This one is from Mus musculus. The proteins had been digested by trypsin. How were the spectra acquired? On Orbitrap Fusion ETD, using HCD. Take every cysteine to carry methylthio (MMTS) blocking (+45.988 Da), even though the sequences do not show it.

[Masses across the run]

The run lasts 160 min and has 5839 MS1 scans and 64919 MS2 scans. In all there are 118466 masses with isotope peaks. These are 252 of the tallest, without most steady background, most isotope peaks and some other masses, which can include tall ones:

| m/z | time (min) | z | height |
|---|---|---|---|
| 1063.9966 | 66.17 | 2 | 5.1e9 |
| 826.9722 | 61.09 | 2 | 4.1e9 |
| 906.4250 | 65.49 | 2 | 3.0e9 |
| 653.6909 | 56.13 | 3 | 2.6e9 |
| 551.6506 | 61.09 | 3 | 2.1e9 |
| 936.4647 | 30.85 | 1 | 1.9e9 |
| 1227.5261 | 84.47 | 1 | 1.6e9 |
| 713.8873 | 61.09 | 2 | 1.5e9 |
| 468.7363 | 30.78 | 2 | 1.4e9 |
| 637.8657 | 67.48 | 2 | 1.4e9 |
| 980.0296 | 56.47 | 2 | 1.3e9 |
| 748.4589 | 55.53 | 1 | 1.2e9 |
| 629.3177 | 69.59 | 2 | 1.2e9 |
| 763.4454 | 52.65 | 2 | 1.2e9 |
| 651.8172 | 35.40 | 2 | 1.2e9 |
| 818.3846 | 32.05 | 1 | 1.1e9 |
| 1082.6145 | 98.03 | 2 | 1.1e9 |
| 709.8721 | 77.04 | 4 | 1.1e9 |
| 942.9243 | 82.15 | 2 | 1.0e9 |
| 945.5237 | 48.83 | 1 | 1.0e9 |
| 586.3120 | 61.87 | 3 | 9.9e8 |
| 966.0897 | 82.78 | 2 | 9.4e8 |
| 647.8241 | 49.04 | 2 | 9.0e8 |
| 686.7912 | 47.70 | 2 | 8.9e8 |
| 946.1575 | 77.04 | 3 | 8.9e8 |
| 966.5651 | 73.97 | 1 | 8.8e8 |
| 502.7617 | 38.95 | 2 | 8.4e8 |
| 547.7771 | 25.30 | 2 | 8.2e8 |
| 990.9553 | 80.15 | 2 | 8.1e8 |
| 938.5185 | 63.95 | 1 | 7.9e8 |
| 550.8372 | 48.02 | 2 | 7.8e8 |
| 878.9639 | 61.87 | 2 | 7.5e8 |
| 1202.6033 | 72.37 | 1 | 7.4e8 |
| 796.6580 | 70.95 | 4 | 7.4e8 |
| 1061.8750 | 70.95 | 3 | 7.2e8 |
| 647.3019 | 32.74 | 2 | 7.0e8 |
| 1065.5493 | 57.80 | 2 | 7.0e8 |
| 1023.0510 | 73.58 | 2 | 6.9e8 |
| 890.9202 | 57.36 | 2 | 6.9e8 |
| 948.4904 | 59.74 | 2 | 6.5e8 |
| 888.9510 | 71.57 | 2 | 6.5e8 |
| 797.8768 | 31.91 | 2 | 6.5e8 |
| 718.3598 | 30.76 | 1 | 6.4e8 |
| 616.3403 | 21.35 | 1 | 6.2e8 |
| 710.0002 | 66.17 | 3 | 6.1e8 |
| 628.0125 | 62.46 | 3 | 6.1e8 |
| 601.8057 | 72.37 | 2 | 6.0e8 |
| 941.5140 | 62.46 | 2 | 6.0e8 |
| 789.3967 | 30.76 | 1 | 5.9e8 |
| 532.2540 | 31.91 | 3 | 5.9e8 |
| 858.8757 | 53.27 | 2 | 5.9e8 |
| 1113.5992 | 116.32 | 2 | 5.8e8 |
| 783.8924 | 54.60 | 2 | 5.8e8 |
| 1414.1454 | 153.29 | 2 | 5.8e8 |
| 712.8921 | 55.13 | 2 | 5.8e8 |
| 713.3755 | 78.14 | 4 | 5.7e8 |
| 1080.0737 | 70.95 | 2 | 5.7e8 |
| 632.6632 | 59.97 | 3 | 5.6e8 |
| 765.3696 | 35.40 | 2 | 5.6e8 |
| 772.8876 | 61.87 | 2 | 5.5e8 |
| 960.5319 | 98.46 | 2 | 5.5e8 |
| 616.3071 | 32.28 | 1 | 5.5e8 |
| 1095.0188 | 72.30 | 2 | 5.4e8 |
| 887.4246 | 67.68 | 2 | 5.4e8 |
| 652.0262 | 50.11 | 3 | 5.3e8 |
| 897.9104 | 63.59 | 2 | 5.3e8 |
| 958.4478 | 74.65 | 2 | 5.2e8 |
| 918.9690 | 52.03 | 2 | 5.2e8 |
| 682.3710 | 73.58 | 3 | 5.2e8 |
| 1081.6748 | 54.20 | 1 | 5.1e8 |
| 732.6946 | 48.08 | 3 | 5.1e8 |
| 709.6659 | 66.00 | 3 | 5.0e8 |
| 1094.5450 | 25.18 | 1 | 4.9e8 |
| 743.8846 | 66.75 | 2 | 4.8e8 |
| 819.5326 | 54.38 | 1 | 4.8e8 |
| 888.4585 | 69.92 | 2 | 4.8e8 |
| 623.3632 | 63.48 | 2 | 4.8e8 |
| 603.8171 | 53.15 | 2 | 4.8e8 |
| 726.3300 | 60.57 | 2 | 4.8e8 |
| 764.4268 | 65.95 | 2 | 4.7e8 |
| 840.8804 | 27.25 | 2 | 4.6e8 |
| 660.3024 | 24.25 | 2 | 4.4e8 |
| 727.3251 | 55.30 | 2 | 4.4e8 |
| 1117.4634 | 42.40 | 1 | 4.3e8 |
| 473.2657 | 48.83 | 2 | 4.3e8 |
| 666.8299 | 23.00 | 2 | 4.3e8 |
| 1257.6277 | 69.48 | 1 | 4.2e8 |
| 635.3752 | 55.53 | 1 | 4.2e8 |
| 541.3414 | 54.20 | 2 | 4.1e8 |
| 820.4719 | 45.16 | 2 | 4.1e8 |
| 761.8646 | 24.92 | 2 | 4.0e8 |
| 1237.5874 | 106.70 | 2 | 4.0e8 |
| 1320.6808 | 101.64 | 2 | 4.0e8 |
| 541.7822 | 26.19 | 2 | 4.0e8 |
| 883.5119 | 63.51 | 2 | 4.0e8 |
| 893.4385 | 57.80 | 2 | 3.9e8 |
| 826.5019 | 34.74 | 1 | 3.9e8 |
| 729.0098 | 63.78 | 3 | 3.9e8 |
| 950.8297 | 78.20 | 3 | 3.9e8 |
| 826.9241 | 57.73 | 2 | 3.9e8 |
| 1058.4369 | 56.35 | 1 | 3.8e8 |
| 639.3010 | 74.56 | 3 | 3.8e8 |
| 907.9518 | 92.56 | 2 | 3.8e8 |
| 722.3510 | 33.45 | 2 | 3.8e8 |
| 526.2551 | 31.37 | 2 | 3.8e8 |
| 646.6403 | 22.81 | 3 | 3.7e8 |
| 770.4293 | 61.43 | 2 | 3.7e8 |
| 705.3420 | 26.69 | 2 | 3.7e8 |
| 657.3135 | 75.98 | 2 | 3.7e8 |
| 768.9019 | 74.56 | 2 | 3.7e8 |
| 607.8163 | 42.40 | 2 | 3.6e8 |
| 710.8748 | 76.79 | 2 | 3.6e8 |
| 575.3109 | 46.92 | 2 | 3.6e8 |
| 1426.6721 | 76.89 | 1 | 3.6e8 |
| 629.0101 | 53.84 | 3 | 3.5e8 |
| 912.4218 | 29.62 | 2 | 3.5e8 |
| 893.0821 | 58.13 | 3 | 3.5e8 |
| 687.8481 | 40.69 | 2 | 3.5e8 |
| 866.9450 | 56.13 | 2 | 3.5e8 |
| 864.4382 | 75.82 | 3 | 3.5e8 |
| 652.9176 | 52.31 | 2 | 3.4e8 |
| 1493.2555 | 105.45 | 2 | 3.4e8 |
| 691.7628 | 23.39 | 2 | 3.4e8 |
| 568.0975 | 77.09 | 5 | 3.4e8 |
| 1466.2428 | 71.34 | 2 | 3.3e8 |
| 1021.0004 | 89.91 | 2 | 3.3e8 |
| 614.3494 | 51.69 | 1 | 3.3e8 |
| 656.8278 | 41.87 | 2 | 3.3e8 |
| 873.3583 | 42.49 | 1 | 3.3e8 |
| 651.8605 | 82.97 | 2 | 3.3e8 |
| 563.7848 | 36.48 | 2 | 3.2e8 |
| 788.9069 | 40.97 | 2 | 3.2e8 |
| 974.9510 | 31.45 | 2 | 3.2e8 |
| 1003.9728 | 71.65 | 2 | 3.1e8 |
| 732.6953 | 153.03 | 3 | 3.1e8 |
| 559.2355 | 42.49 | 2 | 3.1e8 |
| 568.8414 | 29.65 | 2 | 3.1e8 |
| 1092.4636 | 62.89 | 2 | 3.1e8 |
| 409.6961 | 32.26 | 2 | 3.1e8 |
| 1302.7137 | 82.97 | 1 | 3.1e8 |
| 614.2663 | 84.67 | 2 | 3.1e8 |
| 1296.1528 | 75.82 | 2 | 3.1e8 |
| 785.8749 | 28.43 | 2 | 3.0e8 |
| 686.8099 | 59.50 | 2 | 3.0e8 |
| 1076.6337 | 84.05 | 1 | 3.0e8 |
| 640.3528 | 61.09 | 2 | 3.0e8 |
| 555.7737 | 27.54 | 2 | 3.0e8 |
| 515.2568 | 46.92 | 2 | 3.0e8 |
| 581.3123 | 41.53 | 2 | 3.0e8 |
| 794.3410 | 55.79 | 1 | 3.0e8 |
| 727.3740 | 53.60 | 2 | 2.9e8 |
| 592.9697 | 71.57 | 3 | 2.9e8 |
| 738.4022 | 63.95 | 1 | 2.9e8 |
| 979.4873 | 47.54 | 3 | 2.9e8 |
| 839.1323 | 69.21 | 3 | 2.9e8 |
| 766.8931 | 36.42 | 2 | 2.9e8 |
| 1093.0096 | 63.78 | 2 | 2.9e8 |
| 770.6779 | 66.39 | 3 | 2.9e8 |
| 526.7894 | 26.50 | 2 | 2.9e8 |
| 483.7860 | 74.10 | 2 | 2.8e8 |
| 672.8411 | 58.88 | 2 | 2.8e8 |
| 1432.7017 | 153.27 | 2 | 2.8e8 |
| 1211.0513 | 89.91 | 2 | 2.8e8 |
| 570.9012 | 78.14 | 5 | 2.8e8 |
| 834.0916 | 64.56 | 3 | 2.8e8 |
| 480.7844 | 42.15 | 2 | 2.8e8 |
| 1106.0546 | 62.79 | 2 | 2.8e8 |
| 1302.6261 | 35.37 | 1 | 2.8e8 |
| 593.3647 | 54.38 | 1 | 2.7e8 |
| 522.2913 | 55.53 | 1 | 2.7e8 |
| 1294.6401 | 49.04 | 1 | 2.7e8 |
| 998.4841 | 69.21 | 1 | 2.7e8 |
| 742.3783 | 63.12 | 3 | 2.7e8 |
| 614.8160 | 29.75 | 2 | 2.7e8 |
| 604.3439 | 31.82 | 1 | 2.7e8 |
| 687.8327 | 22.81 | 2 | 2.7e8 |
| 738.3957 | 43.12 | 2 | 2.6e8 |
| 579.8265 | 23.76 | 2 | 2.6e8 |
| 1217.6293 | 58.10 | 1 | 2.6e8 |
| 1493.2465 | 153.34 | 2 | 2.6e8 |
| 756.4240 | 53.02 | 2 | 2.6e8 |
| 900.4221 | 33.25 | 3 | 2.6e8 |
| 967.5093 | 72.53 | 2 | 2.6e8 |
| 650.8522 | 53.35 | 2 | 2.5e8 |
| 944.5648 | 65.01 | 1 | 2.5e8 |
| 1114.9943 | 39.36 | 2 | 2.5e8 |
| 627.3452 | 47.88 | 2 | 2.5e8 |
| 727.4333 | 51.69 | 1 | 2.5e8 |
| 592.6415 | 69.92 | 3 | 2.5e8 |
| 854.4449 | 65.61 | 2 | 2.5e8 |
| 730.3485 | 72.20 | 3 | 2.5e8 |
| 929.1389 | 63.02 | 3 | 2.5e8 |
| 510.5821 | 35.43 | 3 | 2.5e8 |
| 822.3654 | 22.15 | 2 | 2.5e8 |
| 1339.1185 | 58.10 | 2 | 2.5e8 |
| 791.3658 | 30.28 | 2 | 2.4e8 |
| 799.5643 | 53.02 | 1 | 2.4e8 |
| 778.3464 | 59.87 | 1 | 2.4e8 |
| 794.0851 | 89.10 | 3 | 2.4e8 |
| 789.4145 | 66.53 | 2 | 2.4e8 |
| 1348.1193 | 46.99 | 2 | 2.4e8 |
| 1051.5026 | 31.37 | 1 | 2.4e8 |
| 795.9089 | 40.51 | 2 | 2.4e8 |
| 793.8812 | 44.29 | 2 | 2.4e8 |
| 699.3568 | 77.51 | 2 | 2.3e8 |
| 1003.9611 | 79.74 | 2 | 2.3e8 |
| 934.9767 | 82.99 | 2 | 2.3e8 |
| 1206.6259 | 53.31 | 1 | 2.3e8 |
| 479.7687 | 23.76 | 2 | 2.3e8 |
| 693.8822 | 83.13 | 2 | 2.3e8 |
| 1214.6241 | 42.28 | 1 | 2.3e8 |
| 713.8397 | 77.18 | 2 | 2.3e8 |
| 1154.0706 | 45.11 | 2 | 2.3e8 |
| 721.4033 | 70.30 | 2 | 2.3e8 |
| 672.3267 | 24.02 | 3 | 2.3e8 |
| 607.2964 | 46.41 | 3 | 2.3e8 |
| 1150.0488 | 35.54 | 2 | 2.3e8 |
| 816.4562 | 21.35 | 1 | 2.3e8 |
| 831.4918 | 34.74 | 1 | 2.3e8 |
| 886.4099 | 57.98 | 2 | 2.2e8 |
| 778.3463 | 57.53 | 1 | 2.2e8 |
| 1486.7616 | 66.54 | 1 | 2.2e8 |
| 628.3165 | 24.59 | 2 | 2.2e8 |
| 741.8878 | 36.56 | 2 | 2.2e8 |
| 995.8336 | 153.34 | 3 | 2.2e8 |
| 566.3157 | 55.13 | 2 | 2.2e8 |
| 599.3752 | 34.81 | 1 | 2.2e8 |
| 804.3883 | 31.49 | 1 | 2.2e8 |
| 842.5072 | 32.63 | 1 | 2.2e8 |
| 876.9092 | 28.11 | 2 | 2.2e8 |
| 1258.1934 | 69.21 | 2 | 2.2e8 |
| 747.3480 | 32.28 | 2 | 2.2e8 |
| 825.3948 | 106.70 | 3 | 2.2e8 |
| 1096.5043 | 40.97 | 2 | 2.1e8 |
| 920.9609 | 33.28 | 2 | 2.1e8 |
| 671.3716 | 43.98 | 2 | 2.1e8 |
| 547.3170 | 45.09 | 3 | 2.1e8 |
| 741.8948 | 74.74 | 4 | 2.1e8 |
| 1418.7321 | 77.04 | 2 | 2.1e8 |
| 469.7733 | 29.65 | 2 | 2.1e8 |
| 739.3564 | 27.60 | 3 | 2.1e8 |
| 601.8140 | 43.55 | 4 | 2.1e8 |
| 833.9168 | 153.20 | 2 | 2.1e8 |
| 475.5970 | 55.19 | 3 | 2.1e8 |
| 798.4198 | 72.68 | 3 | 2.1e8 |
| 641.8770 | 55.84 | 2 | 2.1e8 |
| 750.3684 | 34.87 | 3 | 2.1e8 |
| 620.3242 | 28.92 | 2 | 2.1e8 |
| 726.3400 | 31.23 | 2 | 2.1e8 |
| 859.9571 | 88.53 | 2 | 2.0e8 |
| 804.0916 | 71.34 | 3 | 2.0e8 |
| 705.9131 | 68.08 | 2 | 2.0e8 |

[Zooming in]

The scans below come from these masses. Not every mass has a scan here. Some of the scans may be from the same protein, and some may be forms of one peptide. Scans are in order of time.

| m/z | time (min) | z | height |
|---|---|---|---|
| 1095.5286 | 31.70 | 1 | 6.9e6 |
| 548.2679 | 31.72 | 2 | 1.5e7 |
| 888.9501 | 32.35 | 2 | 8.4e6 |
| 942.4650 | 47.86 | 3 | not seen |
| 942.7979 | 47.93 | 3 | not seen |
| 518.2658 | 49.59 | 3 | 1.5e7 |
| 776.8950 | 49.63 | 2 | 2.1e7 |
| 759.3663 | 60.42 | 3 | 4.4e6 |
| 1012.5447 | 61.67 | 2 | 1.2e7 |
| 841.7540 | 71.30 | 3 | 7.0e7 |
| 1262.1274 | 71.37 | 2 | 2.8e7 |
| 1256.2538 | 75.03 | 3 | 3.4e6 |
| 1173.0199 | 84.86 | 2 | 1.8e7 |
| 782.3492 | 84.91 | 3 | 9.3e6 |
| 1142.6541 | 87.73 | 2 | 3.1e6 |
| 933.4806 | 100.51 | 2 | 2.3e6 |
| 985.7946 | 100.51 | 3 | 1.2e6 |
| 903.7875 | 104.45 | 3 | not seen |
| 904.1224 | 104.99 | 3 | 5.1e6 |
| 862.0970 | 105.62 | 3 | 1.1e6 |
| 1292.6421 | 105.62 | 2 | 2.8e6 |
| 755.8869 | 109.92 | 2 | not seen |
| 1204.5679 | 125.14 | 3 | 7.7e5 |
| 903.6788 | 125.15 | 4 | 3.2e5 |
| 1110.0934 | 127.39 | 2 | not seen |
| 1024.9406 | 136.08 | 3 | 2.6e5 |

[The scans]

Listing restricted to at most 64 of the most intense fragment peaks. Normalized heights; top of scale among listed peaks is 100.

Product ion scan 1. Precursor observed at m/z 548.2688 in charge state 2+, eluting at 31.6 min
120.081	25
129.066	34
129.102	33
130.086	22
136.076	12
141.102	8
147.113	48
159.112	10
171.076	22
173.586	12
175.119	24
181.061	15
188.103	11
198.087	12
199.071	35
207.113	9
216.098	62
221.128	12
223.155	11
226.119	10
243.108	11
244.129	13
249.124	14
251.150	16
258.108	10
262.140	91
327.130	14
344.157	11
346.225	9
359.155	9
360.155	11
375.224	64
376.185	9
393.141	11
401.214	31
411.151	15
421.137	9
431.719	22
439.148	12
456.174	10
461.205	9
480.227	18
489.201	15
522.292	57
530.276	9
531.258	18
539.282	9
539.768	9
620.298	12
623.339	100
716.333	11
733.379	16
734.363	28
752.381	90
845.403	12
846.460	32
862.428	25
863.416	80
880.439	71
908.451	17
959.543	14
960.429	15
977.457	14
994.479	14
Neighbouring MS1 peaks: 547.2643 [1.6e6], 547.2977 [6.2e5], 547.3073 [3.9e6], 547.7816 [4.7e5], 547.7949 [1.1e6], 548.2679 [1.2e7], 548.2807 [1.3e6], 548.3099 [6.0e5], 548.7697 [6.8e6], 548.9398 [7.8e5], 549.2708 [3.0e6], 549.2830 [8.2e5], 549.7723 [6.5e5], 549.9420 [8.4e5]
Shortlist: {"TNQETFLDK": "near certain, 99%"}
From: Exocrine gland secreted peptide 6 (Esp6, A0A3B2WD20)
Labelled peaks:
m/z 147.113: y1
m/z 262.140: y2
m/z 375.224: y3
m/z 522.292: y4
m/z 623.339: y5
m/z 752.381: y6
m/z 880.439: y7
m/z 994.479: y8
m/z 216.098: b2
m/z 344.157: b3
m/z 129.102: y1-H2O
m/z 130.086: y1-NH3
m/z 244.129: y2-H2O
m/z 862.428: y7-H2O
m/z 863.416: y7-NH3
m/z 431.719: y7-H2O^2
m/z 977.457: y8-NH3
m/z 198.087: b2-H2O
m/z 199.071: b2-NH3
m/z 327.130: b3-NH3
m/z 456.174: b4-NH3
m/z 188.103: a2
m/z 221.128: int. TF-CO
m/z 243.108: int. NQ
m/z 249.124: int. TF
m/z 258.108: int. QE
m/z 359.155: int. QET
m/z 376.185: int. FLD
m/z 120.081: F immonium

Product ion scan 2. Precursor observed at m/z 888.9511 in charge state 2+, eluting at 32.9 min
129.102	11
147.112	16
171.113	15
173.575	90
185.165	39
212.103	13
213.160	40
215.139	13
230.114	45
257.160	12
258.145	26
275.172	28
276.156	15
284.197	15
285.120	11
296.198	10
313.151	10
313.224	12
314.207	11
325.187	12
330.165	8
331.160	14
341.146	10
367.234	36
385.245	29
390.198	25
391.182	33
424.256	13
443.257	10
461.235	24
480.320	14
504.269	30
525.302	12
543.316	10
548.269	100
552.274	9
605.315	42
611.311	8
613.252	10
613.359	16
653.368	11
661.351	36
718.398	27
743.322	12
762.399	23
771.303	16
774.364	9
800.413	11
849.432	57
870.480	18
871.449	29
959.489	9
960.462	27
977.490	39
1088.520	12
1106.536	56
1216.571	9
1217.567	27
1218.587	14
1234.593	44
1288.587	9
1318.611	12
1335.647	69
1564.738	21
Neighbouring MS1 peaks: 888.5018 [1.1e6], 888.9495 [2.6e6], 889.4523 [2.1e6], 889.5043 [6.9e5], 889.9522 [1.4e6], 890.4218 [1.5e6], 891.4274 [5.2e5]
Shortlist: {"VLTQTQEQSTISADQK": "near certain, 99%"}
From: Exocrine gland secreted peptide 6 (Esp6, A0A3B2WD20)
Labelled peaks:
m/z 147.112: y1
m/z 275.172: y2
m/z 390.198: y3
m/z 461.235: y4
m/z 548.269: y5
m/z 661.351: y6
m/z 762.399: y7
m/z 849.432: y8
m/z 977.490: y9
m/z 1106.536: y10
m/z 1234.593: y11
m/z 1335.647: y12
m/z 1564.738: y14
m/z 213.160: b2
m/z 314.207: b3
m/z 543.316: b5
m/z 800.413: b7
m/z 129.102: y1-H2O
m/z 257.160: y2-H2O
m/z 258.145: y2-NH3
m/z 959.489: y9-H2O
m/z 960.462: y9-NH3
m/z 1088.520: y10-H2O
m/z 1216.571: y11-H2O
m/z 1217.567: y11-NH3
m/z 1318.611: y12-NH3
m/z 774.364: y14-NH3^2
m/z 296.198: b3-H2O
m/z 424.256: b4-H2O
m/z 525.302: b5-H2O
m/z 653.368: b6-H2O
m/z 185.165: a2
m/z 212.103: int. TQ-H2O
m/z 215.139: int. LT
m/z 230.114: int. TQ
m/z 313.151: int. TQT-H2O
m/z 331.160: int. TQT

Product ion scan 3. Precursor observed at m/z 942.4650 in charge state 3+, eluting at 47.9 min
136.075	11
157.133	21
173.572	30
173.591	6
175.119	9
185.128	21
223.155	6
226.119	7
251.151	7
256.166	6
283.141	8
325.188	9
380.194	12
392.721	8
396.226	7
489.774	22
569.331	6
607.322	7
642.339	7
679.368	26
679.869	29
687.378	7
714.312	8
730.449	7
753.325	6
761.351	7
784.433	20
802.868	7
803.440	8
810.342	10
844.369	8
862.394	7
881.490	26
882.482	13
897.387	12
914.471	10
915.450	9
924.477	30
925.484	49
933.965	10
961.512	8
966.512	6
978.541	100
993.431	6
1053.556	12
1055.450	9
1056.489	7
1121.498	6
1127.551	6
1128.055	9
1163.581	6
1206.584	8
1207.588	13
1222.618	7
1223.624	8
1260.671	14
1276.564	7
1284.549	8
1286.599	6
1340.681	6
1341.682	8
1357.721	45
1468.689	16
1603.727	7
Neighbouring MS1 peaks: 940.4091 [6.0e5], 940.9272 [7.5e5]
Shortlist: {"AIASASASGPCIHQQPPGQPPPPQLSSR": "very likely, 90%"}
From: UDP-galactose translocator (Slc35a2, Q9R0M8)
Labelled peaks:
m/z 175.119: y1
m/z 687.378: y6
m/z 784.433: y7
m/z 392.721: y7^2
m/z 881.490: y8
m/z 978.541: y9
m/z 489.774: y9^2
m/z 1260.671: y12
m/z 1357.721: y13
m/z 679.368: y13^2
m/z 1127.551: y21^2
m/z 1206.584: y23^2
m/z 185.128: b2
m/z 256.166: b3
m/z 961.512: y9-NH3
m/z 325.188: b4-H2O
m/z 396.226: b5-H2O
m/z 157.133: a2
m/z 223.155: int. IH-CO
m/z 226.119: int. QP
m/z 251.151: int. IH
m/z 283.141: int. PGQ
m/z 380.194: int. QPPG
m/z 753.325: int. PCIHQQ
m/z 679.869: y13^2+i
m/z 1128.055: y21^2+i

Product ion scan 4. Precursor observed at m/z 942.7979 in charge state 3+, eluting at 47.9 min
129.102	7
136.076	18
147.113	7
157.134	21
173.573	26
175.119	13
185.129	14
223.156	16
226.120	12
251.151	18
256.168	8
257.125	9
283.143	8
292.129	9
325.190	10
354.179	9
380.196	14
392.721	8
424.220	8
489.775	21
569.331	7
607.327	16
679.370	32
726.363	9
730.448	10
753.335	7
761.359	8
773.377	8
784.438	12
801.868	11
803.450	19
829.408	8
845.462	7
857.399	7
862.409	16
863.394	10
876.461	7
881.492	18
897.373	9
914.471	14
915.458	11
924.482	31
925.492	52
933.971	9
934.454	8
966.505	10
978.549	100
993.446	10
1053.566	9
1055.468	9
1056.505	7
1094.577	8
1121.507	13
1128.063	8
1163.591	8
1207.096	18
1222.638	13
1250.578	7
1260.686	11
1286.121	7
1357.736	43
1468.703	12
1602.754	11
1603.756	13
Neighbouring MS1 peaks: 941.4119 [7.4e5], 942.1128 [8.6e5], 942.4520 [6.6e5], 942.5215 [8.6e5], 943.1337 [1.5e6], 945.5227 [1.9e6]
Shortlist: {"AIASASASGPCIHQQPPGQPPPPQLSSR as its M+1 isotope": "long shot, 35%", "AIASASASGPCIHQ(+0.98)QPPGQPPPPQLSSR": "long shot, 25%", "AIASASASGPCIHQQ(+0.98)PPGQPPPPQLSSR": "long shot, 25%"}
From: UDP-galactose translocator (Slc35a2, Q9R0M8)
Labelled peaks for the first candidate:
m/z 175.119: y1
m/z 784.438: y7
m/z 392.721: y7^2
m/z 881.492: y8
m/z 978.549: y9
m/z 489.775: y9^2
m/z 1260.686: y12
m/z 1357.736: y13
m/z 679.370: y13^2
m/z 185.129: b2
m/z 256.168: b3
m/z 1468.703: b15
m/z 325.190: b4-H2O
m/z 157.134: a2
m/z 283.143: int. PGQ
m/z 354.179: int. QQP
m/z 380.196: int. QPPG

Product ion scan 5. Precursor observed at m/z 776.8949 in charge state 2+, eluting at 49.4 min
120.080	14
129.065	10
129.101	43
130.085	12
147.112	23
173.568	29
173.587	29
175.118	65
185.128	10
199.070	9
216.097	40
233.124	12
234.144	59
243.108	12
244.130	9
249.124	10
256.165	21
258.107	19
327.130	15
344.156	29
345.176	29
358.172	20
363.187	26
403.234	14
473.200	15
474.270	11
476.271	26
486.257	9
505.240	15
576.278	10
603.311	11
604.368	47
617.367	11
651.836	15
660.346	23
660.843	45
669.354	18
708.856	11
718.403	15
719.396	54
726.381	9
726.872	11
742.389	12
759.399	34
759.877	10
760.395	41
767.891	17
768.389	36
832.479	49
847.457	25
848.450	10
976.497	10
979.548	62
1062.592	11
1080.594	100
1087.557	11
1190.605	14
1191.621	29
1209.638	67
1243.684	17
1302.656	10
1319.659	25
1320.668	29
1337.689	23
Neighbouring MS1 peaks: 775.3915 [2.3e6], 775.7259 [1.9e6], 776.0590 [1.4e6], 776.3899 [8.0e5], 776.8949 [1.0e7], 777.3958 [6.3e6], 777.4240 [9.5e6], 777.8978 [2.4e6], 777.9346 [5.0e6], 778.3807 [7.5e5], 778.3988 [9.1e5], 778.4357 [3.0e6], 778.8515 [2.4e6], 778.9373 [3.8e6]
Compared with scan 1, this peptide measures about 457.25 Da heavier. Recurring here: scan 1's b2, b3 and y1. Shifted by that mass: that scan's y2 to 719.396 (y6 here), y3 to 832.479 (y7 here), y4 to 979.548 (y8 here), y5 to 1080.594 (y9 here), y6 to 1209.638 (y10 here).
Shortlist: {"TNQETFLDKIESK": "near certain, 99%"}
From: Exocrine gland secreted peptide 6 (Esp6, A0A3B2WD20)
Labelled peaks:
m/z 147.112: y1
m/z 234.144: y2
m/z 363.187: y3
m/z 476.271: y4
m/z 604.368: y5
m/z 719.396: y6
m/z 832.479: y7
m/z 979.548: y8
m/z 1080.594: y9
m/z 1209.638: y10
m/z 1337.689: y11
m/z 669.354: y11^2
m/z 726.381: y12^2
m/z 216.097: b2
m/z 344.156: b3
m/z 473.200: b4
m/z 1190.605: b10
m/z 1319.659: b11
m/z 129.101: y1-H2O
m/z 130.085: y1-NH3
m/z 345.176: y3-H2O
m/z 1062.592: y9-H2O
m/z 1191.621: y10-H2O
m/z 1320.668: y11-NH3
m/z 660.346: y11-H2O^2
m/z 660.843: y11-NH3^2
m/z 199.070: b2-NH3
m/z 327.130: b3-NH3
m/z 767.891: precursor-H2O^2
m/z 768.389: precursor-NH3^2
m/z 243.108: int. NQ
m/z 244.130: int. DK
m/z 249.124: int. TF
m/z 258.107: int. QE
m/z 486.257: int. DKIE
m/z 120.080: F immonium

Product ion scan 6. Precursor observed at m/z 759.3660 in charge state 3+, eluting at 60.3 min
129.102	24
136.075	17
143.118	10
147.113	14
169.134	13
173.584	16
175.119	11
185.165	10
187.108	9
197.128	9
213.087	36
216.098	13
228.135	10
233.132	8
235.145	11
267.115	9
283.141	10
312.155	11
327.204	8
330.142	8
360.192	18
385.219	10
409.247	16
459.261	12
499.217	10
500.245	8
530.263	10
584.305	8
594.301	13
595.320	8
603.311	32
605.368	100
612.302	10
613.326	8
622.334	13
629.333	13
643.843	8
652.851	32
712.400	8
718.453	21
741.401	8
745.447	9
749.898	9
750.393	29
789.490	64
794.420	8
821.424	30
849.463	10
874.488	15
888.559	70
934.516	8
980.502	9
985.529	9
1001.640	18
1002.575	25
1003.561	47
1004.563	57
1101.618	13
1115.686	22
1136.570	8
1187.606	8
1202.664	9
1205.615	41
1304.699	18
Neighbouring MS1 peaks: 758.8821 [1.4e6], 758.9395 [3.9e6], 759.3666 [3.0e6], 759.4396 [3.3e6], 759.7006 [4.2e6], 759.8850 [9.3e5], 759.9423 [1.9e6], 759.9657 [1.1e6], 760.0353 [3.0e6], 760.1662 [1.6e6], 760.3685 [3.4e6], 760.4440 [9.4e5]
Shortlist: no confident match

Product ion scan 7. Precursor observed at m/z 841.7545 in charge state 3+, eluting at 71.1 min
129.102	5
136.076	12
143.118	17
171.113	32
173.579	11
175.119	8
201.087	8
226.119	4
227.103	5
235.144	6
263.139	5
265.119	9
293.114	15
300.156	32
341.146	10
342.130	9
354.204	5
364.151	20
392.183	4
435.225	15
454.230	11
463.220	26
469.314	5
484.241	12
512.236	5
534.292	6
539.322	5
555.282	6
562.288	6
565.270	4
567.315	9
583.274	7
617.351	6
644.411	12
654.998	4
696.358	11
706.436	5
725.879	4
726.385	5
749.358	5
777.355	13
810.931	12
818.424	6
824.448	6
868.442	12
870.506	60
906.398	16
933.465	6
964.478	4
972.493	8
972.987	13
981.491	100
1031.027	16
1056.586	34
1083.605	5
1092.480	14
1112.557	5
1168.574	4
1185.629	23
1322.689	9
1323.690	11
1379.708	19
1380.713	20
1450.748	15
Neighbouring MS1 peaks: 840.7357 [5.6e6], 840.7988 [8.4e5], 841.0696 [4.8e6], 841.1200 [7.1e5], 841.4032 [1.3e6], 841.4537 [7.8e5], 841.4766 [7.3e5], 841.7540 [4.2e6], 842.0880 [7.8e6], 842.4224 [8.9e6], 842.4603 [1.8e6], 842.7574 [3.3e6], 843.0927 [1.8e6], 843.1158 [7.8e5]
Shortlist: {"VAEYVPEDGLAGHEWPEGSLVLR": "near certain, 99%"}
From: Exocrine gland secreted peptide 6 (Esp6, A0A3B2WD20)
Labelled peaks:
m/z 175.119: y1
m/z 644.411: y6
m/z 870.506: y8
m/z 1056.586: y9
m/z 1185.629: y10
m/z 1322.689: y11
m/z 1379.708: y12
m/z 1450.748: y13
m/z 725.879: y13^2
m/z 810.931: y15^2
m/z 868.442: y16^2
m/z 981.491: y18^2
m/z 1031.027: y19^2
m/z 1112.557: y20^2
m/z 171.113: b2
m/z 300.156: b3
m/z 463.220: b4
m/z 562.288: b5
m/z 972.493: y18-H2O^2
m/z 972.987: y18-NH3^2
m/z 1168.574: y21-NH3^2
m/z 143.118: a2
m/z 435.225: a4
m/z 534.292: a5
m/z 201.087: int. AE
m/z 227.103: int. PE
m/z 235.144: int. YV-CO
m/z 263.139: int. YV
m/z 265.119: int. EY-CO
m/z 293.114: int. EY
m/z 342.130: int. PED
m/z 364.151: int. AEY
m/z 392.183: int. EYV
m/z 484.241: int. PEGSL
m/z 512.236: int. PEDGL
m/z 583.274: int. PEDGLA
m/z 136.076: Y immonium
m/z 726.385: y13^2+i
m/z 1323.690: y11+i
m/z 1380.713: y12+i

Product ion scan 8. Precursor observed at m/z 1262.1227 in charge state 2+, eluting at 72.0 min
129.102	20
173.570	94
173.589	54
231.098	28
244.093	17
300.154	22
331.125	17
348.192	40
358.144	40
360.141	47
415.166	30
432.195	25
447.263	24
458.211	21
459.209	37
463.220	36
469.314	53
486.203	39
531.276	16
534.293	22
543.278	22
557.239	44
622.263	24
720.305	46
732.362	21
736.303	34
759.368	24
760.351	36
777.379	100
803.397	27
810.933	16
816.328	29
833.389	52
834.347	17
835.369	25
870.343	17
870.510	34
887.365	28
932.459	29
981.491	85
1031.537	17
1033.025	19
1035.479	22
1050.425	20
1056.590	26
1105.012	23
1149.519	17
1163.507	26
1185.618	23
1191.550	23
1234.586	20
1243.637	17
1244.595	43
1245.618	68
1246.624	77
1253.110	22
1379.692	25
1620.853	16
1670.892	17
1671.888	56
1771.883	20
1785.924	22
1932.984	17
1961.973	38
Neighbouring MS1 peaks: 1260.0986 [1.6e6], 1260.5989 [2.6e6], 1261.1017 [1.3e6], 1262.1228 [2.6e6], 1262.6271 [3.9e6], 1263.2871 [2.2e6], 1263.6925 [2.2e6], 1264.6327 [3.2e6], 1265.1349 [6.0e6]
Same neutral mass as scan 7, at another charge. The peaks in common include that scan's b3, b4, y8, y9, y10, y12, y15^2 and y18^2.
Shortlist: {"VAEYVPEDGLAGHEWPEGSLVLR": "very likely, 90%"}
From: Exocrine gland secreted peptide 6 (Esp6, A0A3B2WD20)
Labelled peaks:
m/z 870.510: y8
m/z 1056.590: y9
m/z 1185.618: y10
m/z 1379.692: y12
m/z 1620.853: y15
m/z 810.933: y15^2
m/z 1961.973: y18
m/z 981.491: y18^2
m/z 300.154: b3
m/z 463.220: b4
m/z 1253.110: precursor-H2O^2

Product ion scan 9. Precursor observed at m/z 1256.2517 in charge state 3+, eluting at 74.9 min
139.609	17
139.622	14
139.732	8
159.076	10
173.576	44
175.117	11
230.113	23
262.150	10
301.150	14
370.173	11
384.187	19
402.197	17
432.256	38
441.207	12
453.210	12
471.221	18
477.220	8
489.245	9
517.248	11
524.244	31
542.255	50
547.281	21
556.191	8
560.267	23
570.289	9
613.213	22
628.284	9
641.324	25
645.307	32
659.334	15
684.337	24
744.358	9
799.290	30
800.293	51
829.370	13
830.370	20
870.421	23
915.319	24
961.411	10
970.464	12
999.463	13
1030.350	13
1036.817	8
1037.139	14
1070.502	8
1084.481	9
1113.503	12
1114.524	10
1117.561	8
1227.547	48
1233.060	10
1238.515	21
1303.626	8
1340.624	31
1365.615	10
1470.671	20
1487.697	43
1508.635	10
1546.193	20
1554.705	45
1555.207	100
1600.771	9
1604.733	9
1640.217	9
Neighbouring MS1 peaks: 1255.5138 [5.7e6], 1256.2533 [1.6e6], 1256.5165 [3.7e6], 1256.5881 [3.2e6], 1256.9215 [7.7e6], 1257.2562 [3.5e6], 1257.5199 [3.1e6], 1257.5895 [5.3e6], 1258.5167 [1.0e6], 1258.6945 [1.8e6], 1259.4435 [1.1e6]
Shortlist: {"SAAATSAVPAPNHQPEVFCNQIFINNEWHDAVSR": "near certain, 99%"}
From: Aldehyde dehydrogenase, mitochondrial (Aldh2, P47738)
Labelled peaks:
m/z 175.117: y1
m/z 262.150: y2
m/z 432.256: y4
m/z 547.281: y5
m/z 684.337: y6
m/z 870.421: y7
m/z 999.463: y8
m/z 1113.503: y9
m/z 1227.547: y10
m/z 1340.624: y11
m/z 1487.697: y12
m/z 744.358: y12^2
m/z 1600.771: y13
m/z 1470.671: y24^2
m/z 1554.705: y26^2
m/z 159.076: b2
m/z 230.113: b3
m/z 301.150: b4
m/z 402.197: b5
m/z 560.267: b7
m/z 659.334: b8
m/z 1303.626: b14
m/z 1546.193: y26-NH3^2
m/z 384.187: b5-H2O
m/z 471.221: b6-H2O
m/z 542.255: b7-H2O
m/z 641.324: b8-H2O
m/z 477.220: int. PNHQ
m/z 489.245: int. FINN
m/z 517.248: int. PAPNH
m/z 645.307: int. PAPNHQ
m/z 1555.207: y26^2+i

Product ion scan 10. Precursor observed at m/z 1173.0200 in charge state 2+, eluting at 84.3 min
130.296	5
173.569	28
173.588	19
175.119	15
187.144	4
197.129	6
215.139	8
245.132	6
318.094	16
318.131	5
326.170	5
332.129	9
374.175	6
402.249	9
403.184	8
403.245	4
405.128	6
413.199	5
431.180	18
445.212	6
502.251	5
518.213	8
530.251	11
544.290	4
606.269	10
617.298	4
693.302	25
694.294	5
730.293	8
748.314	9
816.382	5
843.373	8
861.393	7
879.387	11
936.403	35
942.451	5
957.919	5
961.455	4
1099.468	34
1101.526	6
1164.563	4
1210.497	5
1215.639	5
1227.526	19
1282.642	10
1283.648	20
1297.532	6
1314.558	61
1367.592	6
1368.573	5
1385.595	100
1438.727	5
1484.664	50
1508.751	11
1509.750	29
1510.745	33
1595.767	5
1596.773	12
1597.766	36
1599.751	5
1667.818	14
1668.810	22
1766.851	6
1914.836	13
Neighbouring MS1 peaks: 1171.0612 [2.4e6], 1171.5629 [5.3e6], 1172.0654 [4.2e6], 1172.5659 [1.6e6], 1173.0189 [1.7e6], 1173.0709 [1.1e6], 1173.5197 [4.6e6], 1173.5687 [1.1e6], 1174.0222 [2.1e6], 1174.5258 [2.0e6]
Shortlist: {"LTESPCALVASQYGWSGNMER": "near certain, 99%"}
From: Endoplasmin (Hsp90b1, P08113)
Labelled peaks:
m/z 175.119: y1
m/z 606.269: y5
m/z 693.302: y6
m/z 879.387: y7
m/z 936.403: y8
m/z 1099.468: y9
m/z 1227.526: y10
m/z 1314.558: y11
m/z 1385.595: y12
m/z 1484.664: y13
m/z 1914.836: y17
m/z 957.919: y17^2
m/z 215.139: b2
m/z 861.393: b8
m/z 1210.497: y10-NH3
m/z 1297.532: y11-NH3
m/z 1367.592: y12-H2O
m/z 1368.573: y12-NH3
m/z 197.129: b2-H2O
m/z 326.170: b3-H2O
m/z 730.293: b7-H2O
m/z 843.373: b8-H2O
m/z 942.451: b9-H2O
m/z 187.144: a2
m/z 318.094: int. PCA
m/z 318.131: int. TES
m/z 405.128: int. SPCA
m/z 431.180: int. PCAL
m/z 530.251: int. PCALV

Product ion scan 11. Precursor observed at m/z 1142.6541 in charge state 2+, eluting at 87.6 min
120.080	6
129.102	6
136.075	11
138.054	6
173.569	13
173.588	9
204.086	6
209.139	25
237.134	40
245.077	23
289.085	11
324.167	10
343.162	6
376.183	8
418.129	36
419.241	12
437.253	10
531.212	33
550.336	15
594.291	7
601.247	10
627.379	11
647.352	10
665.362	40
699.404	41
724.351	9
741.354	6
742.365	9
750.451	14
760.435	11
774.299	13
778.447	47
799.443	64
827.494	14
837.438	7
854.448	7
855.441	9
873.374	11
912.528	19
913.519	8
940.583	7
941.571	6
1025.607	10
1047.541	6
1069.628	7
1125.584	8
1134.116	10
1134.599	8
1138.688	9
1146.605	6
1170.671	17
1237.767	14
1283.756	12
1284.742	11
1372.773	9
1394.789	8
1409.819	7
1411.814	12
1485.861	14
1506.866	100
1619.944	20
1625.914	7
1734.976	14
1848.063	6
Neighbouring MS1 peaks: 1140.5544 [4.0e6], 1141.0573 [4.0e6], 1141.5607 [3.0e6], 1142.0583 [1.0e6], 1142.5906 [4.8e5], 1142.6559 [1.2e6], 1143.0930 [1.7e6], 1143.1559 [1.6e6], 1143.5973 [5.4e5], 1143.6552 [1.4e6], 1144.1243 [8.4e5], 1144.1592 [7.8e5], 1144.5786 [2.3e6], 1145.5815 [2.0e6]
Shortlist: {"HVSILDLPGDVLIIPQATLGGR": "near certain, 99%"}
From: D-aminoacyl-tRNA deacylase 2 (Dtd2, Q8BHA3)
Labelled peaks:
m/z 799.443: y8
m/z 912.528: y9
m/z 1025.607: y10
m/z 1138.688: y11
m/z 1237.767: y12
m/z 1409.819: y14
m/z 1506.866: y15
m/z 1619.944: y16
m/z 1734.976: y17
m/z 1848.063: y18
m/z 237.134: b2
m/z 324.167: b3
m/z 437.253: b4
m/z 550.336: b5
m/z 665.362: b6
m/z 778.447: b7
m/z 1047.541: b10
m/z 1146.605: b11
m/z 1372.773: b13
m/z 1485.861: b14
m/z 419.241: b4-H2O
m/z 647.352: b6-H2O
m/z 760.435: b7-H2O
m/z 209.139: a2
m/z 750.451: a7

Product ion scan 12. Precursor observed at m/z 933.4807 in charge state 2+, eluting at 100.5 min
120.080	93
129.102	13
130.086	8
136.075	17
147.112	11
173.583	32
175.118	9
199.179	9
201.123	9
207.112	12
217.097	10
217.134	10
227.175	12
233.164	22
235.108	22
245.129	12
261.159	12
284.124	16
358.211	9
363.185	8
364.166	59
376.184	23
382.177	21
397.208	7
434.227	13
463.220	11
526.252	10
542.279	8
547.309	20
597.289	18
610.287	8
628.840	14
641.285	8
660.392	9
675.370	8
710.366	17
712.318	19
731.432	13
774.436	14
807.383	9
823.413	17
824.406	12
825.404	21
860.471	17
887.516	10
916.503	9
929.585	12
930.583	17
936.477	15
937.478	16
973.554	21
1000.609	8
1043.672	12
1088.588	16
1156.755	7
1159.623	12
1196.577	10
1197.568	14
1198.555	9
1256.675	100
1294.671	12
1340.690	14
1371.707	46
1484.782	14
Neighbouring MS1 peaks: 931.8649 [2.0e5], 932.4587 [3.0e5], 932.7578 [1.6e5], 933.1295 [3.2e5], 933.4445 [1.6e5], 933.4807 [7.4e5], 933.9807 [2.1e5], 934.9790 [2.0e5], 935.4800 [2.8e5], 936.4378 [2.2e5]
Shortlist: {"FSFIDPADIEAIIASEK": "near certain, 99%"}
From: A-kinase anchor protein 9 (Akap9, Q70FJ1)
Labelled peaks:
m/z 147.112: y1
m/z 363.185: y3
m/z 434.227: y4
m/z 547.309: y5
m/z 660.392: y6
m/z 731.432: y7
m/z 860.471: y8
m/z 973.554: y9
m/z 1088.588: y10
m/z 1159.623: y11
m/z 1256.675: y12
m/z 628.840: y12^2
m/z 1371.707: y13
m/z 1484.782: y14
m/z 235.108: b2
m/z 382.177: b3
m/z 610.287: b5
m/z 129.102: y1-H2O
m/z 130.086: y1-NH3
m/z 217.097: b2-H2O
m/z 364.166: b3-H2O
m/z 207.112: a2
m/z 199.179: int. II-CO
m/z 227.175: int. II
m/z 233.164: int. FI-CO
m/z 261.159: int. FI
m/z 284.124: int. DPA
m/z 376.184: int. FID
m/z 397.208: int. IDPA
m/z 463.220: int. SFID
m/z 526.252: int. PADIE
m/z 597.289: int. PADIEA
m/z 120.080: F immonium

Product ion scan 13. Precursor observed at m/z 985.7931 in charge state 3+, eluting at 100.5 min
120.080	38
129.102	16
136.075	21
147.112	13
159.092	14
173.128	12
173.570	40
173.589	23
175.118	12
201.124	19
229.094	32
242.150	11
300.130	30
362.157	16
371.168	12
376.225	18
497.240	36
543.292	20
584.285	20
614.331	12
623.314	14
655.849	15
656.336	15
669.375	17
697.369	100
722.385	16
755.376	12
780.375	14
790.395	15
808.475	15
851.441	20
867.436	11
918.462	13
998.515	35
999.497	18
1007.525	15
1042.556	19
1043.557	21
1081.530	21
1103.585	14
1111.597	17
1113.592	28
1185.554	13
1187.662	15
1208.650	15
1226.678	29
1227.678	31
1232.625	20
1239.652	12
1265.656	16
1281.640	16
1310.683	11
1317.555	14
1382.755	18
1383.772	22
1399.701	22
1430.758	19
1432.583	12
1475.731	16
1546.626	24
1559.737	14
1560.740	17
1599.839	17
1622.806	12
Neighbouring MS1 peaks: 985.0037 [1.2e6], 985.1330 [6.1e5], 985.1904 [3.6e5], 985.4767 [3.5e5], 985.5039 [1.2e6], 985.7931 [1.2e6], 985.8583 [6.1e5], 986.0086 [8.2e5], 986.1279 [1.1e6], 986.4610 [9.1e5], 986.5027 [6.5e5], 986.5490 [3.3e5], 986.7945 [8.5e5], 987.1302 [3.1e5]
Shortlist: {"HFADLLPGFLQAVNDSCYQNDDSVLK": "near certain, 99%"}
From: Importin-5 (Ipo5, Q8BKC5)
Labelled peaks:
m/z 147.112: y1
m/z 790.395: y7
m/z 918.462: y8
m/z 1081.530: y9
m/z 1317.555: y11
m/z 1432.583: y12
m/z 1546.626: y13
m/z 584.285: b5
m/z 697.369: b6
m/z 851.441: b8
m/z 998.515: b9
m/z 1111.597: b10
m/z 1239.652: b11
m/z 1310.683: b12
m/z 655.849: b12^2
m/z 129.102: y1-H2O
m/z 669.375: a6
m/z 543.292: int. PGFLQ
m/z 614.331: int. PGFLQA
m/z 120.080: F immonium
m/z 136.075: Y immonium
Likely also present: NNAASEGVLASFFNSLLSK, 2+, precursor 985.01. Ions: b2 229.094, b3 300.130, b4 371.168, y9 1042.556, y10 1113.592, y11 1226.678

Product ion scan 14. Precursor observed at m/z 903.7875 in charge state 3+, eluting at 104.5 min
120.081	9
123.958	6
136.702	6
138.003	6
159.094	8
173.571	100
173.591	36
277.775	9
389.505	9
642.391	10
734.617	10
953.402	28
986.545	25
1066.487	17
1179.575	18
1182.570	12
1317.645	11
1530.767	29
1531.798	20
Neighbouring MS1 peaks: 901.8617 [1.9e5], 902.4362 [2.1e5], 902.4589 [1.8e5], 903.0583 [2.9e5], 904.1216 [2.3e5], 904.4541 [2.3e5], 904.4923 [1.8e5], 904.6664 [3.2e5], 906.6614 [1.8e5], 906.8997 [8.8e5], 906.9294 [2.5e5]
Shortlist: {"HEPVGVCGQIIPWNFPLLMQAWK": "toss-up, 60%"}
From: Aldehyde dehydrogenase, mitochondrial (Aldh2, P47738), if the peptide is right
Labelled peaks:
m/z 986.545: y8
m/z 953.402: b9
m/z 1066.487: b10
m/z 1179.575: b11
m/z 120.081: F immonium
m/z 159.094: W immonium

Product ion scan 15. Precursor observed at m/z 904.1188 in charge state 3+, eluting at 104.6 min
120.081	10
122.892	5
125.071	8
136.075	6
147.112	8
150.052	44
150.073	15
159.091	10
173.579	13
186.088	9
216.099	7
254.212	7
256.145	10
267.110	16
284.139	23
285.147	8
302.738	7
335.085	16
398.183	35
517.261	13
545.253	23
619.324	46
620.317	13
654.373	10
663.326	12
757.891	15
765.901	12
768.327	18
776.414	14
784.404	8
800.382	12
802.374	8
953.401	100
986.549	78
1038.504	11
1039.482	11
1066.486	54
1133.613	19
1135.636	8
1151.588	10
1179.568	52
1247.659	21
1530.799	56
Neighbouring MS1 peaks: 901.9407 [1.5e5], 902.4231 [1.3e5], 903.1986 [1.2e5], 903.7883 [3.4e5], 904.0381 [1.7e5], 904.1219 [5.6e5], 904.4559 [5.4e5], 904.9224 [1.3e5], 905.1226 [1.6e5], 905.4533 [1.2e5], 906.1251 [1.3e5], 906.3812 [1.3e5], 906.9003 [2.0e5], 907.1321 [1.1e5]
Shortlist: {"HEPVGVCGQIIPWNFPLLMQAWK as its M+1 isotope": "near certain, 99%"}
From: Aldehyde dehydrogenase, mitochondrial (Aldh2, P47738)
Labelled peaks:
m/z 147.112: y1
m/z 663.326: y5
m/z 776.414: y6
m/z 986.549: y8
m/z 1133.613: y9
m/z 1247.659: y10
m/z 1530.799: y12
m/z 765.901: y12^2
m/z 267.110: b2
m/z 619.324: b6
m/z 768.327: b7
m/z 953.401: b9
m/z 1066.486: b10
m/z 1179.568: b11
m/z 173.579: b3-H2O^2
m/z 186.088: int. GQ
m/z 256.145: int. PW-CO
m/z 284.139: int. PW
m/z 335.085: int. CGQ
m/z 398.183: int. PWN
m/z 545.253: int. PWNF
m/z 120.081: F immonium
m/z 159.091: W immonium

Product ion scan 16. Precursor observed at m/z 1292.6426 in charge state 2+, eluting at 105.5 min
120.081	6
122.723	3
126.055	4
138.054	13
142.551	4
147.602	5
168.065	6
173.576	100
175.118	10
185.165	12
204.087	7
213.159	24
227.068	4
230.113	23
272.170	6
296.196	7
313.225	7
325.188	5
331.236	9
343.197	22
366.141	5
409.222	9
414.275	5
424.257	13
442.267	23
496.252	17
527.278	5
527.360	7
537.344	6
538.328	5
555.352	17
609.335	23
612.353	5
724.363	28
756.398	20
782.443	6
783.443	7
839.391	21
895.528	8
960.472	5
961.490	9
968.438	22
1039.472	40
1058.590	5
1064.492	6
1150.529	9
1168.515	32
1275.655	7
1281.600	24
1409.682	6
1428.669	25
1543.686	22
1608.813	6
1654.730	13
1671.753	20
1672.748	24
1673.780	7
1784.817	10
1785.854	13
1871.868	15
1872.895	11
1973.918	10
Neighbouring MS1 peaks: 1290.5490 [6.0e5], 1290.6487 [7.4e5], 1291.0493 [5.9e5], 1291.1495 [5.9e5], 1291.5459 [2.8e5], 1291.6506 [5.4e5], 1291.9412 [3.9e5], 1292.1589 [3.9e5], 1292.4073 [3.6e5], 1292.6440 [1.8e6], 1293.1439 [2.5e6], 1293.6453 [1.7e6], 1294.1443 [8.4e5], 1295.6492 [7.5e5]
Shortlist: {"VLTQIGTSIQDFLEAEDDLSSFR": "near certain, 99%"}
From: Periostin (Postn, Q62009)
Labelled peaks:
m/z 175.118: y1
m/z 409.222: y3
m/z 496.252: y4
m/z 609.335: y5
m/z 724.363: y6
m/z 839.391: y7
m/z 968.438: y8
m/z 1039.472: y9
m/z 1168.515: y10
m/z 1281.600: y11
m/z 1428.669: y12
m/z 1543.686: y13
m/z 1671.753: y14
m/z 1871.868: y16
m/z 213.159: b2
m/z 442.267: b4
m/z 555.352: b5
m/z 1654.730: y14-NH3
m/z 296.196: b3-H2O
m/z 424.257: b4-H2O
m/z 537.344: b5-H2O
m/z 538.328: b5-NH3
m/z 782.443: b8-H2O
m/z 895.528: b9-H2O
m/z 185.165: a2
m/z 414.275: a4
m/z 527.360: a5
m/z 230.113: int. TQ
m/z 325.188: int. LTQ-H2O
m/z 343.197: int. LTQ
m/z 120.081: F immonium
m/z 1672.748: y14+i

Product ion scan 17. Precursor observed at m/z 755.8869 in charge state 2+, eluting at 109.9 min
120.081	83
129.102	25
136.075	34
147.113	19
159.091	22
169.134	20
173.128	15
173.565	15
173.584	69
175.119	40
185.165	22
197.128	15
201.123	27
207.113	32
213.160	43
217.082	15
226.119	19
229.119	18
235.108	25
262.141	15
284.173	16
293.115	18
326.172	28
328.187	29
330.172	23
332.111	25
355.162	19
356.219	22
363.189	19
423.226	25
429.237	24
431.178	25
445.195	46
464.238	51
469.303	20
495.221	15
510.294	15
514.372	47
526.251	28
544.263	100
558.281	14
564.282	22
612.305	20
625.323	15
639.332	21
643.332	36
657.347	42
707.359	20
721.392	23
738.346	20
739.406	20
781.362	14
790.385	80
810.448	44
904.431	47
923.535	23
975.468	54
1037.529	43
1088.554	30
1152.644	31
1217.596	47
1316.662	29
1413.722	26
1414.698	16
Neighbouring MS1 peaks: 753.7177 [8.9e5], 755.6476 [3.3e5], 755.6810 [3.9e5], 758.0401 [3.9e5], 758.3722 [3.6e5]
Shortlist: {"PPVELANPENQFR": "near certain, 99%"}
From: Guanine nucleotide-binding protein G(s) subunit alpha isoforms XLas (Gnas, Q6R0H7)
Labelled peaks:
m/z 175.119: y1
m/z 790.385: y6
m/z 904.431: y7
m/z 975.468: y8
m/z 1088.554: y9
m/z 1217.596: y10
m/z 1316.662: y11
m/z 1413.722: y12
m/z 707.359: y12^2
m/z 423.226: b4
m/z 721.392: b7
m/z 326.172: int. PVE
m/z 510.294: int. PVELA
m/z 120.081: F immonium

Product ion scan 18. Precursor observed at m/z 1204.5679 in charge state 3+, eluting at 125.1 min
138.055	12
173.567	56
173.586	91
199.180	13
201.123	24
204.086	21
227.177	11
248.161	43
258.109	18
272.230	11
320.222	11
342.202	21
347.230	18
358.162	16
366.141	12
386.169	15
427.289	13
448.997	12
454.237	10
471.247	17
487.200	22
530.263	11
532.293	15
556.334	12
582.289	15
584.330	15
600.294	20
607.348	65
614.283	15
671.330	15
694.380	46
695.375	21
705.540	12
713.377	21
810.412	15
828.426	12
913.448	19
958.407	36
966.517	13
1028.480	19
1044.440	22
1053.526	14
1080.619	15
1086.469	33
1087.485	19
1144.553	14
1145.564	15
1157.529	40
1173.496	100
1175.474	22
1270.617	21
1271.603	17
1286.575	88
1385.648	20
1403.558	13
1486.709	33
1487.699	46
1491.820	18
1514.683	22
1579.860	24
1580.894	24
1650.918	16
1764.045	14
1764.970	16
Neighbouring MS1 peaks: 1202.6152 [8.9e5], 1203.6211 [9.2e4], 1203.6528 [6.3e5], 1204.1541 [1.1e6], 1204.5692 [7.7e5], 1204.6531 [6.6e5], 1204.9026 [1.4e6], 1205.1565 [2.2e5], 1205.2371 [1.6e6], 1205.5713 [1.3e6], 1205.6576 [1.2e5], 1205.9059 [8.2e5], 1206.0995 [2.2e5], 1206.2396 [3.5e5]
Shortlist: {"IIDLEEAEDEIEDIQQEITVLSQCDSPYVTK": "near certain, 98%"}
From: Serine/threonine-protein kinase 24 (Stk24, Q99KH8)
Labelled peaks:
m/z 248.161: y2
m/z 347.230: y3
m/z 607.348: y5
m/z 694.380: y6
m/z 958.407: y8
m/z 1086.469: y9
m/z 1173.496: y10
m/z 1286.575: y11
m/z 1385.648: y12
m/z 1486.709: y13
m/z 227.177: b2
m/z 342.202: b3
m/z 584.330: b5
m/z 713.377: b6
m/z 913.448: b8
m/z 1028.480: b9
m/z 1157.529: b10
m/z 1270.617: b11
m/z 1514.683: b13
m/z 695.375: b6-H2O
m/z 199.180: a2
m/z 556.334: a5
m/z 201.123: int. TV
m/z 258.109: int. QE
m/z 358.162: int. DLE
m/z 386.169: int. QQE
m/z 471.247: int. IDLE

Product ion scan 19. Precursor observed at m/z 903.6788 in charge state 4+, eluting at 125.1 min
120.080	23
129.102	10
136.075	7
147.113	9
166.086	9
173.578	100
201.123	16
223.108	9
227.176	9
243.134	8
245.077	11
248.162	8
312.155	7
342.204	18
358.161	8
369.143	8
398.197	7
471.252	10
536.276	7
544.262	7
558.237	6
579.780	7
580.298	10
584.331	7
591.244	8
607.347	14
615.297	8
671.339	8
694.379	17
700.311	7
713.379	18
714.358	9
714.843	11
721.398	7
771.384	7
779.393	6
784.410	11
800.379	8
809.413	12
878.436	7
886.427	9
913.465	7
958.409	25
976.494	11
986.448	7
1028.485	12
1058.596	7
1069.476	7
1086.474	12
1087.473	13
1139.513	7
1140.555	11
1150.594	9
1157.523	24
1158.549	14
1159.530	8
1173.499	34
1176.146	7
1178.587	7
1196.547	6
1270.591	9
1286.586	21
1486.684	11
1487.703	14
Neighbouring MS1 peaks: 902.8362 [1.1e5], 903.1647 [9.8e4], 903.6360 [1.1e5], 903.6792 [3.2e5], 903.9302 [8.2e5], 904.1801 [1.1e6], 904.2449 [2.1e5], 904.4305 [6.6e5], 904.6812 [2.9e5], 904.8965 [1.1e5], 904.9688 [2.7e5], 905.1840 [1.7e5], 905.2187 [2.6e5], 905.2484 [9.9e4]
Same neutral mass as scan 18, at another charge and at about the same time. The peaks in common include scan 18's y2, y5, y6, y8, y9, y10, y11 and y13.
Shortlist: {"IIDLEEAEDEIEDIQQEITVLSQCDSPYVTK": "near certain, 99%"}
From: Serine/threonine-protein kinase 24 (Stk24, Q99KH8)
Labelled peaks:
m/z 147.113: y1
m/z 248.162: y2
m/z 607.347: y5
m/z 694.379: y6
m/z 809.413: y7
m/z 958.409: y8
m/z 1086.474: y9
m/z 1173.499: y10
m/z 1286.586: y11
m/z 1486.684: y13
m/z 800.379: y14^2
m/z 227.176: b2
m/z 342.204: b3
m/z 584.331: b5
m/z 713.379: b6
m/z 784.410: b7
m/z 913.465: b8
m/z 1028.485: b9
m/z 1157.523: b10
m/z 1270.591: b11
m/z 129.102: y1-H2O
m/z 1139.513: b10-H2O
m/z 358.161: int. DLE
m/z 136.075: Y immonium
m/z 1087.473: y9+i

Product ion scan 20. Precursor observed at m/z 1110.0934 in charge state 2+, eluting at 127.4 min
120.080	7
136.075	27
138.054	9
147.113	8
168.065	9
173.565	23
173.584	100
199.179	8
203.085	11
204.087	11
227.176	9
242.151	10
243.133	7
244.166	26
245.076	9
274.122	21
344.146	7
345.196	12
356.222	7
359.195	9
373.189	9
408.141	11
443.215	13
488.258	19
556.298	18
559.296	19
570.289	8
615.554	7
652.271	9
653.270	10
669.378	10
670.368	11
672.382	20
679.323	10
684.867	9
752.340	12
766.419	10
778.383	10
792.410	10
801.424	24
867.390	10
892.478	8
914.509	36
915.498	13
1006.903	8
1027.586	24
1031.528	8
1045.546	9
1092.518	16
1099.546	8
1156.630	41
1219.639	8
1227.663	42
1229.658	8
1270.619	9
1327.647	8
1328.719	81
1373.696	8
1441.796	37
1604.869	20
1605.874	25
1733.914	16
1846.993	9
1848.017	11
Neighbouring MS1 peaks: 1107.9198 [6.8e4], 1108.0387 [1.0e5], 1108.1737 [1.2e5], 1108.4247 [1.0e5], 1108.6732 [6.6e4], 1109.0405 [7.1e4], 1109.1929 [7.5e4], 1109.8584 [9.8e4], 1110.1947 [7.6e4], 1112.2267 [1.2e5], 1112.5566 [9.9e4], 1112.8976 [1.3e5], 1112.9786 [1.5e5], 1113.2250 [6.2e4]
Shortlist: {"MAAVLEYLTAEILELAGNAAR": "near certain, 99%"}
From: Histone H2A type 2-A (Hist2h2aa1, Q6GSS7) (or a close relative)
Labelled peaks:
m/z 488.258: y5
m/z 559.296: y6
m/z 672.382: y7
m/z 801.424: y8
m/z 914.509: y9
m/z 1027.586: y10
m/z 1156.630: y11
m/z 1227.663: y12
m/z 1328.719: y13
m/z 1441.796: y14
m/z 1604.869: y15
m/z 1733.914: y16
m/z 1846.993: y17
m/z 203.085: b2
m/z 274.122: b3
m/z 373.189: b4
m/z 778.383: b7
m/z 915.498: y17-NH3^2
m/z 1045.546: b10-H2O
m/z 345.196: a4
m/z 199.179: int. IL-CO
m/z 227.176: int. IL
m/z 242.151: int. AAV
m/z 243.133: int. LE
m/z 136.075: Y immonium
m/z 1605.874: y15+i

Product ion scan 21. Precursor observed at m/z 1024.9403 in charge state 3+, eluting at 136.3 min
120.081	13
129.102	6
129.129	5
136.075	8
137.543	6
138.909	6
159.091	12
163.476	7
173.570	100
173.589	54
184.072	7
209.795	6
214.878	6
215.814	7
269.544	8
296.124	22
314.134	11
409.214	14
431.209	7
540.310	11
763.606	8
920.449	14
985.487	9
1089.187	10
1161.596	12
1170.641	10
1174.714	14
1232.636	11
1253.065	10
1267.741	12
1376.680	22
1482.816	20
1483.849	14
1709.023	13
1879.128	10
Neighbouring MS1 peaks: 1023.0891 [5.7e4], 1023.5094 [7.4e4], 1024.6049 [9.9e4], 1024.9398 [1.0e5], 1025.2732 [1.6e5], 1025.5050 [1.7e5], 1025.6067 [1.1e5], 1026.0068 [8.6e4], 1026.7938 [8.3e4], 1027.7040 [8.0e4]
Shortlist: {"DPTLLSVAVALLAVLLTLVFWKFIWSR as its M+1 isotope": "toss-up, 60%"}
From: Signal recognition particle receptor subunit beta (Srprb, P47758), if the peptide is right
Labelled peaks:
m/z 1482.816: y11
m/z 1709.023: y13
m/z 1879.128: y15
m/z 314.134: b3
m/z 540.310: b5
m/z 431.209: y3-NH3
m/z 296.124: b3-H2O
m/z 409.214: b4-H2O
m/z 120.081: F immonium
m/z 159.091: W immonium

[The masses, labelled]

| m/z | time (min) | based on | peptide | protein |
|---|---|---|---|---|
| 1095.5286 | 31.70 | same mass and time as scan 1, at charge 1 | TNQETFLDK | Esp6 |
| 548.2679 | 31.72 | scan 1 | TNQETFLDK | Esp6 |
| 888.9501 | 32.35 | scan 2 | VLTQTQEQSTISADQK | Esp6 |
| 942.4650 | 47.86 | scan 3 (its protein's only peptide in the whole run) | AIASASASGPCIHQQPPGQPPPPQLSSR | Slc35a2 (rests on one peptide) |
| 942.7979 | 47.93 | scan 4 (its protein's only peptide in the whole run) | AIASASASGPCIHQQPPGQPPPPQLSSR as its M+1 isotope (uncertain) | Slc35a2 (rests on one peptide) |
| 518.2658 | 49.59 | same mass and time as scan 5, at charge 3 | TNQETFLDKIESK | Esp6 |
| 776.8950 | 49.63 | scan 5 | TNQETFLDKIESK | Esp6 |
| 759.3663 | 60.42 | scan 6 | unknown | - |
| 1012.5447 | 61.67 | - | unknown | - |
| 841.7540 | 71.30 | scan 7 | VAEYVPEDGLAGHEWPEGSLVLR | Esp6 |
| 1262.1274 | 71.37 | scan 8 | VAEYVPEDGLAGHEWPEGSLVLR | Esp6 |
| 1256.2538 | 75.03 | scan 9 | SAAATSAVPAPNHQPEVFCNQIFINNEWHDAVSR | Aldh2 |
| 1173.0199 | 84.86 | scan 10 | LTESPCALVASQYGWSGNMER | Hsp90b1 |
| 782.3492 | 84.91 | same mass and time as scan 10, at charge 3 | LTESPCALVASQYGWSGNMER | Hsp90b1 |
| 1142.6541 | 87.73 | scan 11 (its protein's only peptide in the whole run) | HVSILDLPGDVLIIPQATLGGR | Dtd2 (rests on one peptide) |
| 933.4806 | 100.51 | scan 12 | FSFIDPADIEAIIASEK | Akap9 |
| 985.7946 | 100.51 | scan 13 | HFADLLPGFLQAVNDSCYQNDDSVLK | Ipo5 |
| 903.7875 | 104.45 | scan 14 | HEPVGVCGQIIPWNFPLLMQAWK (uncertain) | Aldh2, if the peptide is right |
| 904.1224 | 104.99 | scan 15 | HEPVGVCGQIIPWNFPLLMQAWK as its M+1 isotope | Aldh2 |
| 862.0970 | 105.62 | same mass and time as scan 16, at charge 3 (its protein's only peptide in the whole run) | VLTQIGTSIQDFLEAEDDLSSFR | Postn (rests on one peptide) |
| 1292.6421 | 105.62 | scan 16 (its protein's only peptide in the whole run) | VLTQIGTSIQDFLEAEDDLSSFR | Postn (rests on one peptide) |
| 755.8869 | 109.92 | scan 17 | PPVELANPENQFR | Gnas |
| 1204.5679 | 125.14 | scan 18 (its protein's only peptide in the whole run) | IIDLEEAEDEIEDIQQEITVLSQCDSPYVTK | Stk24 (rests on one peptide) |
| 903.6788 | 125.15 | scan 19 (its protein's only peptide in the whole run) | IIDLEEAEDEIEDIQQEITVLSQCDSPYVTK | Stk24 (rests on one peptide) |
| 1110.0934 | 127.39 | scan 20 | MAAVLEYLTAEILELAGNAAR | Hist2h2aa1 (or a close relative) |
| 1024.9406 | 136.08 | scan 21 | DPTLLSVAVALLAVLLTLVFWKFIWSR as its M+1 isotope (uncertain) | Srprb, if the peptide is right |

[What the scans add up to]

- Scans 1, 2, 5, 7 and 8: 4 peptides of Exocrine gland secreted peptide 6 (Esp6, A0A3B2WD20). These scans cover residues 44-72 and 128-150 of its 156 residues.
- Scans 9 and 15: 2 peptides of Aldehyde dehydrogenase, mitochondrial (Aldh2, P47738). These scans cover residues 20-53 and 175-197 of its 519 residues. Scan 14 may belong here too.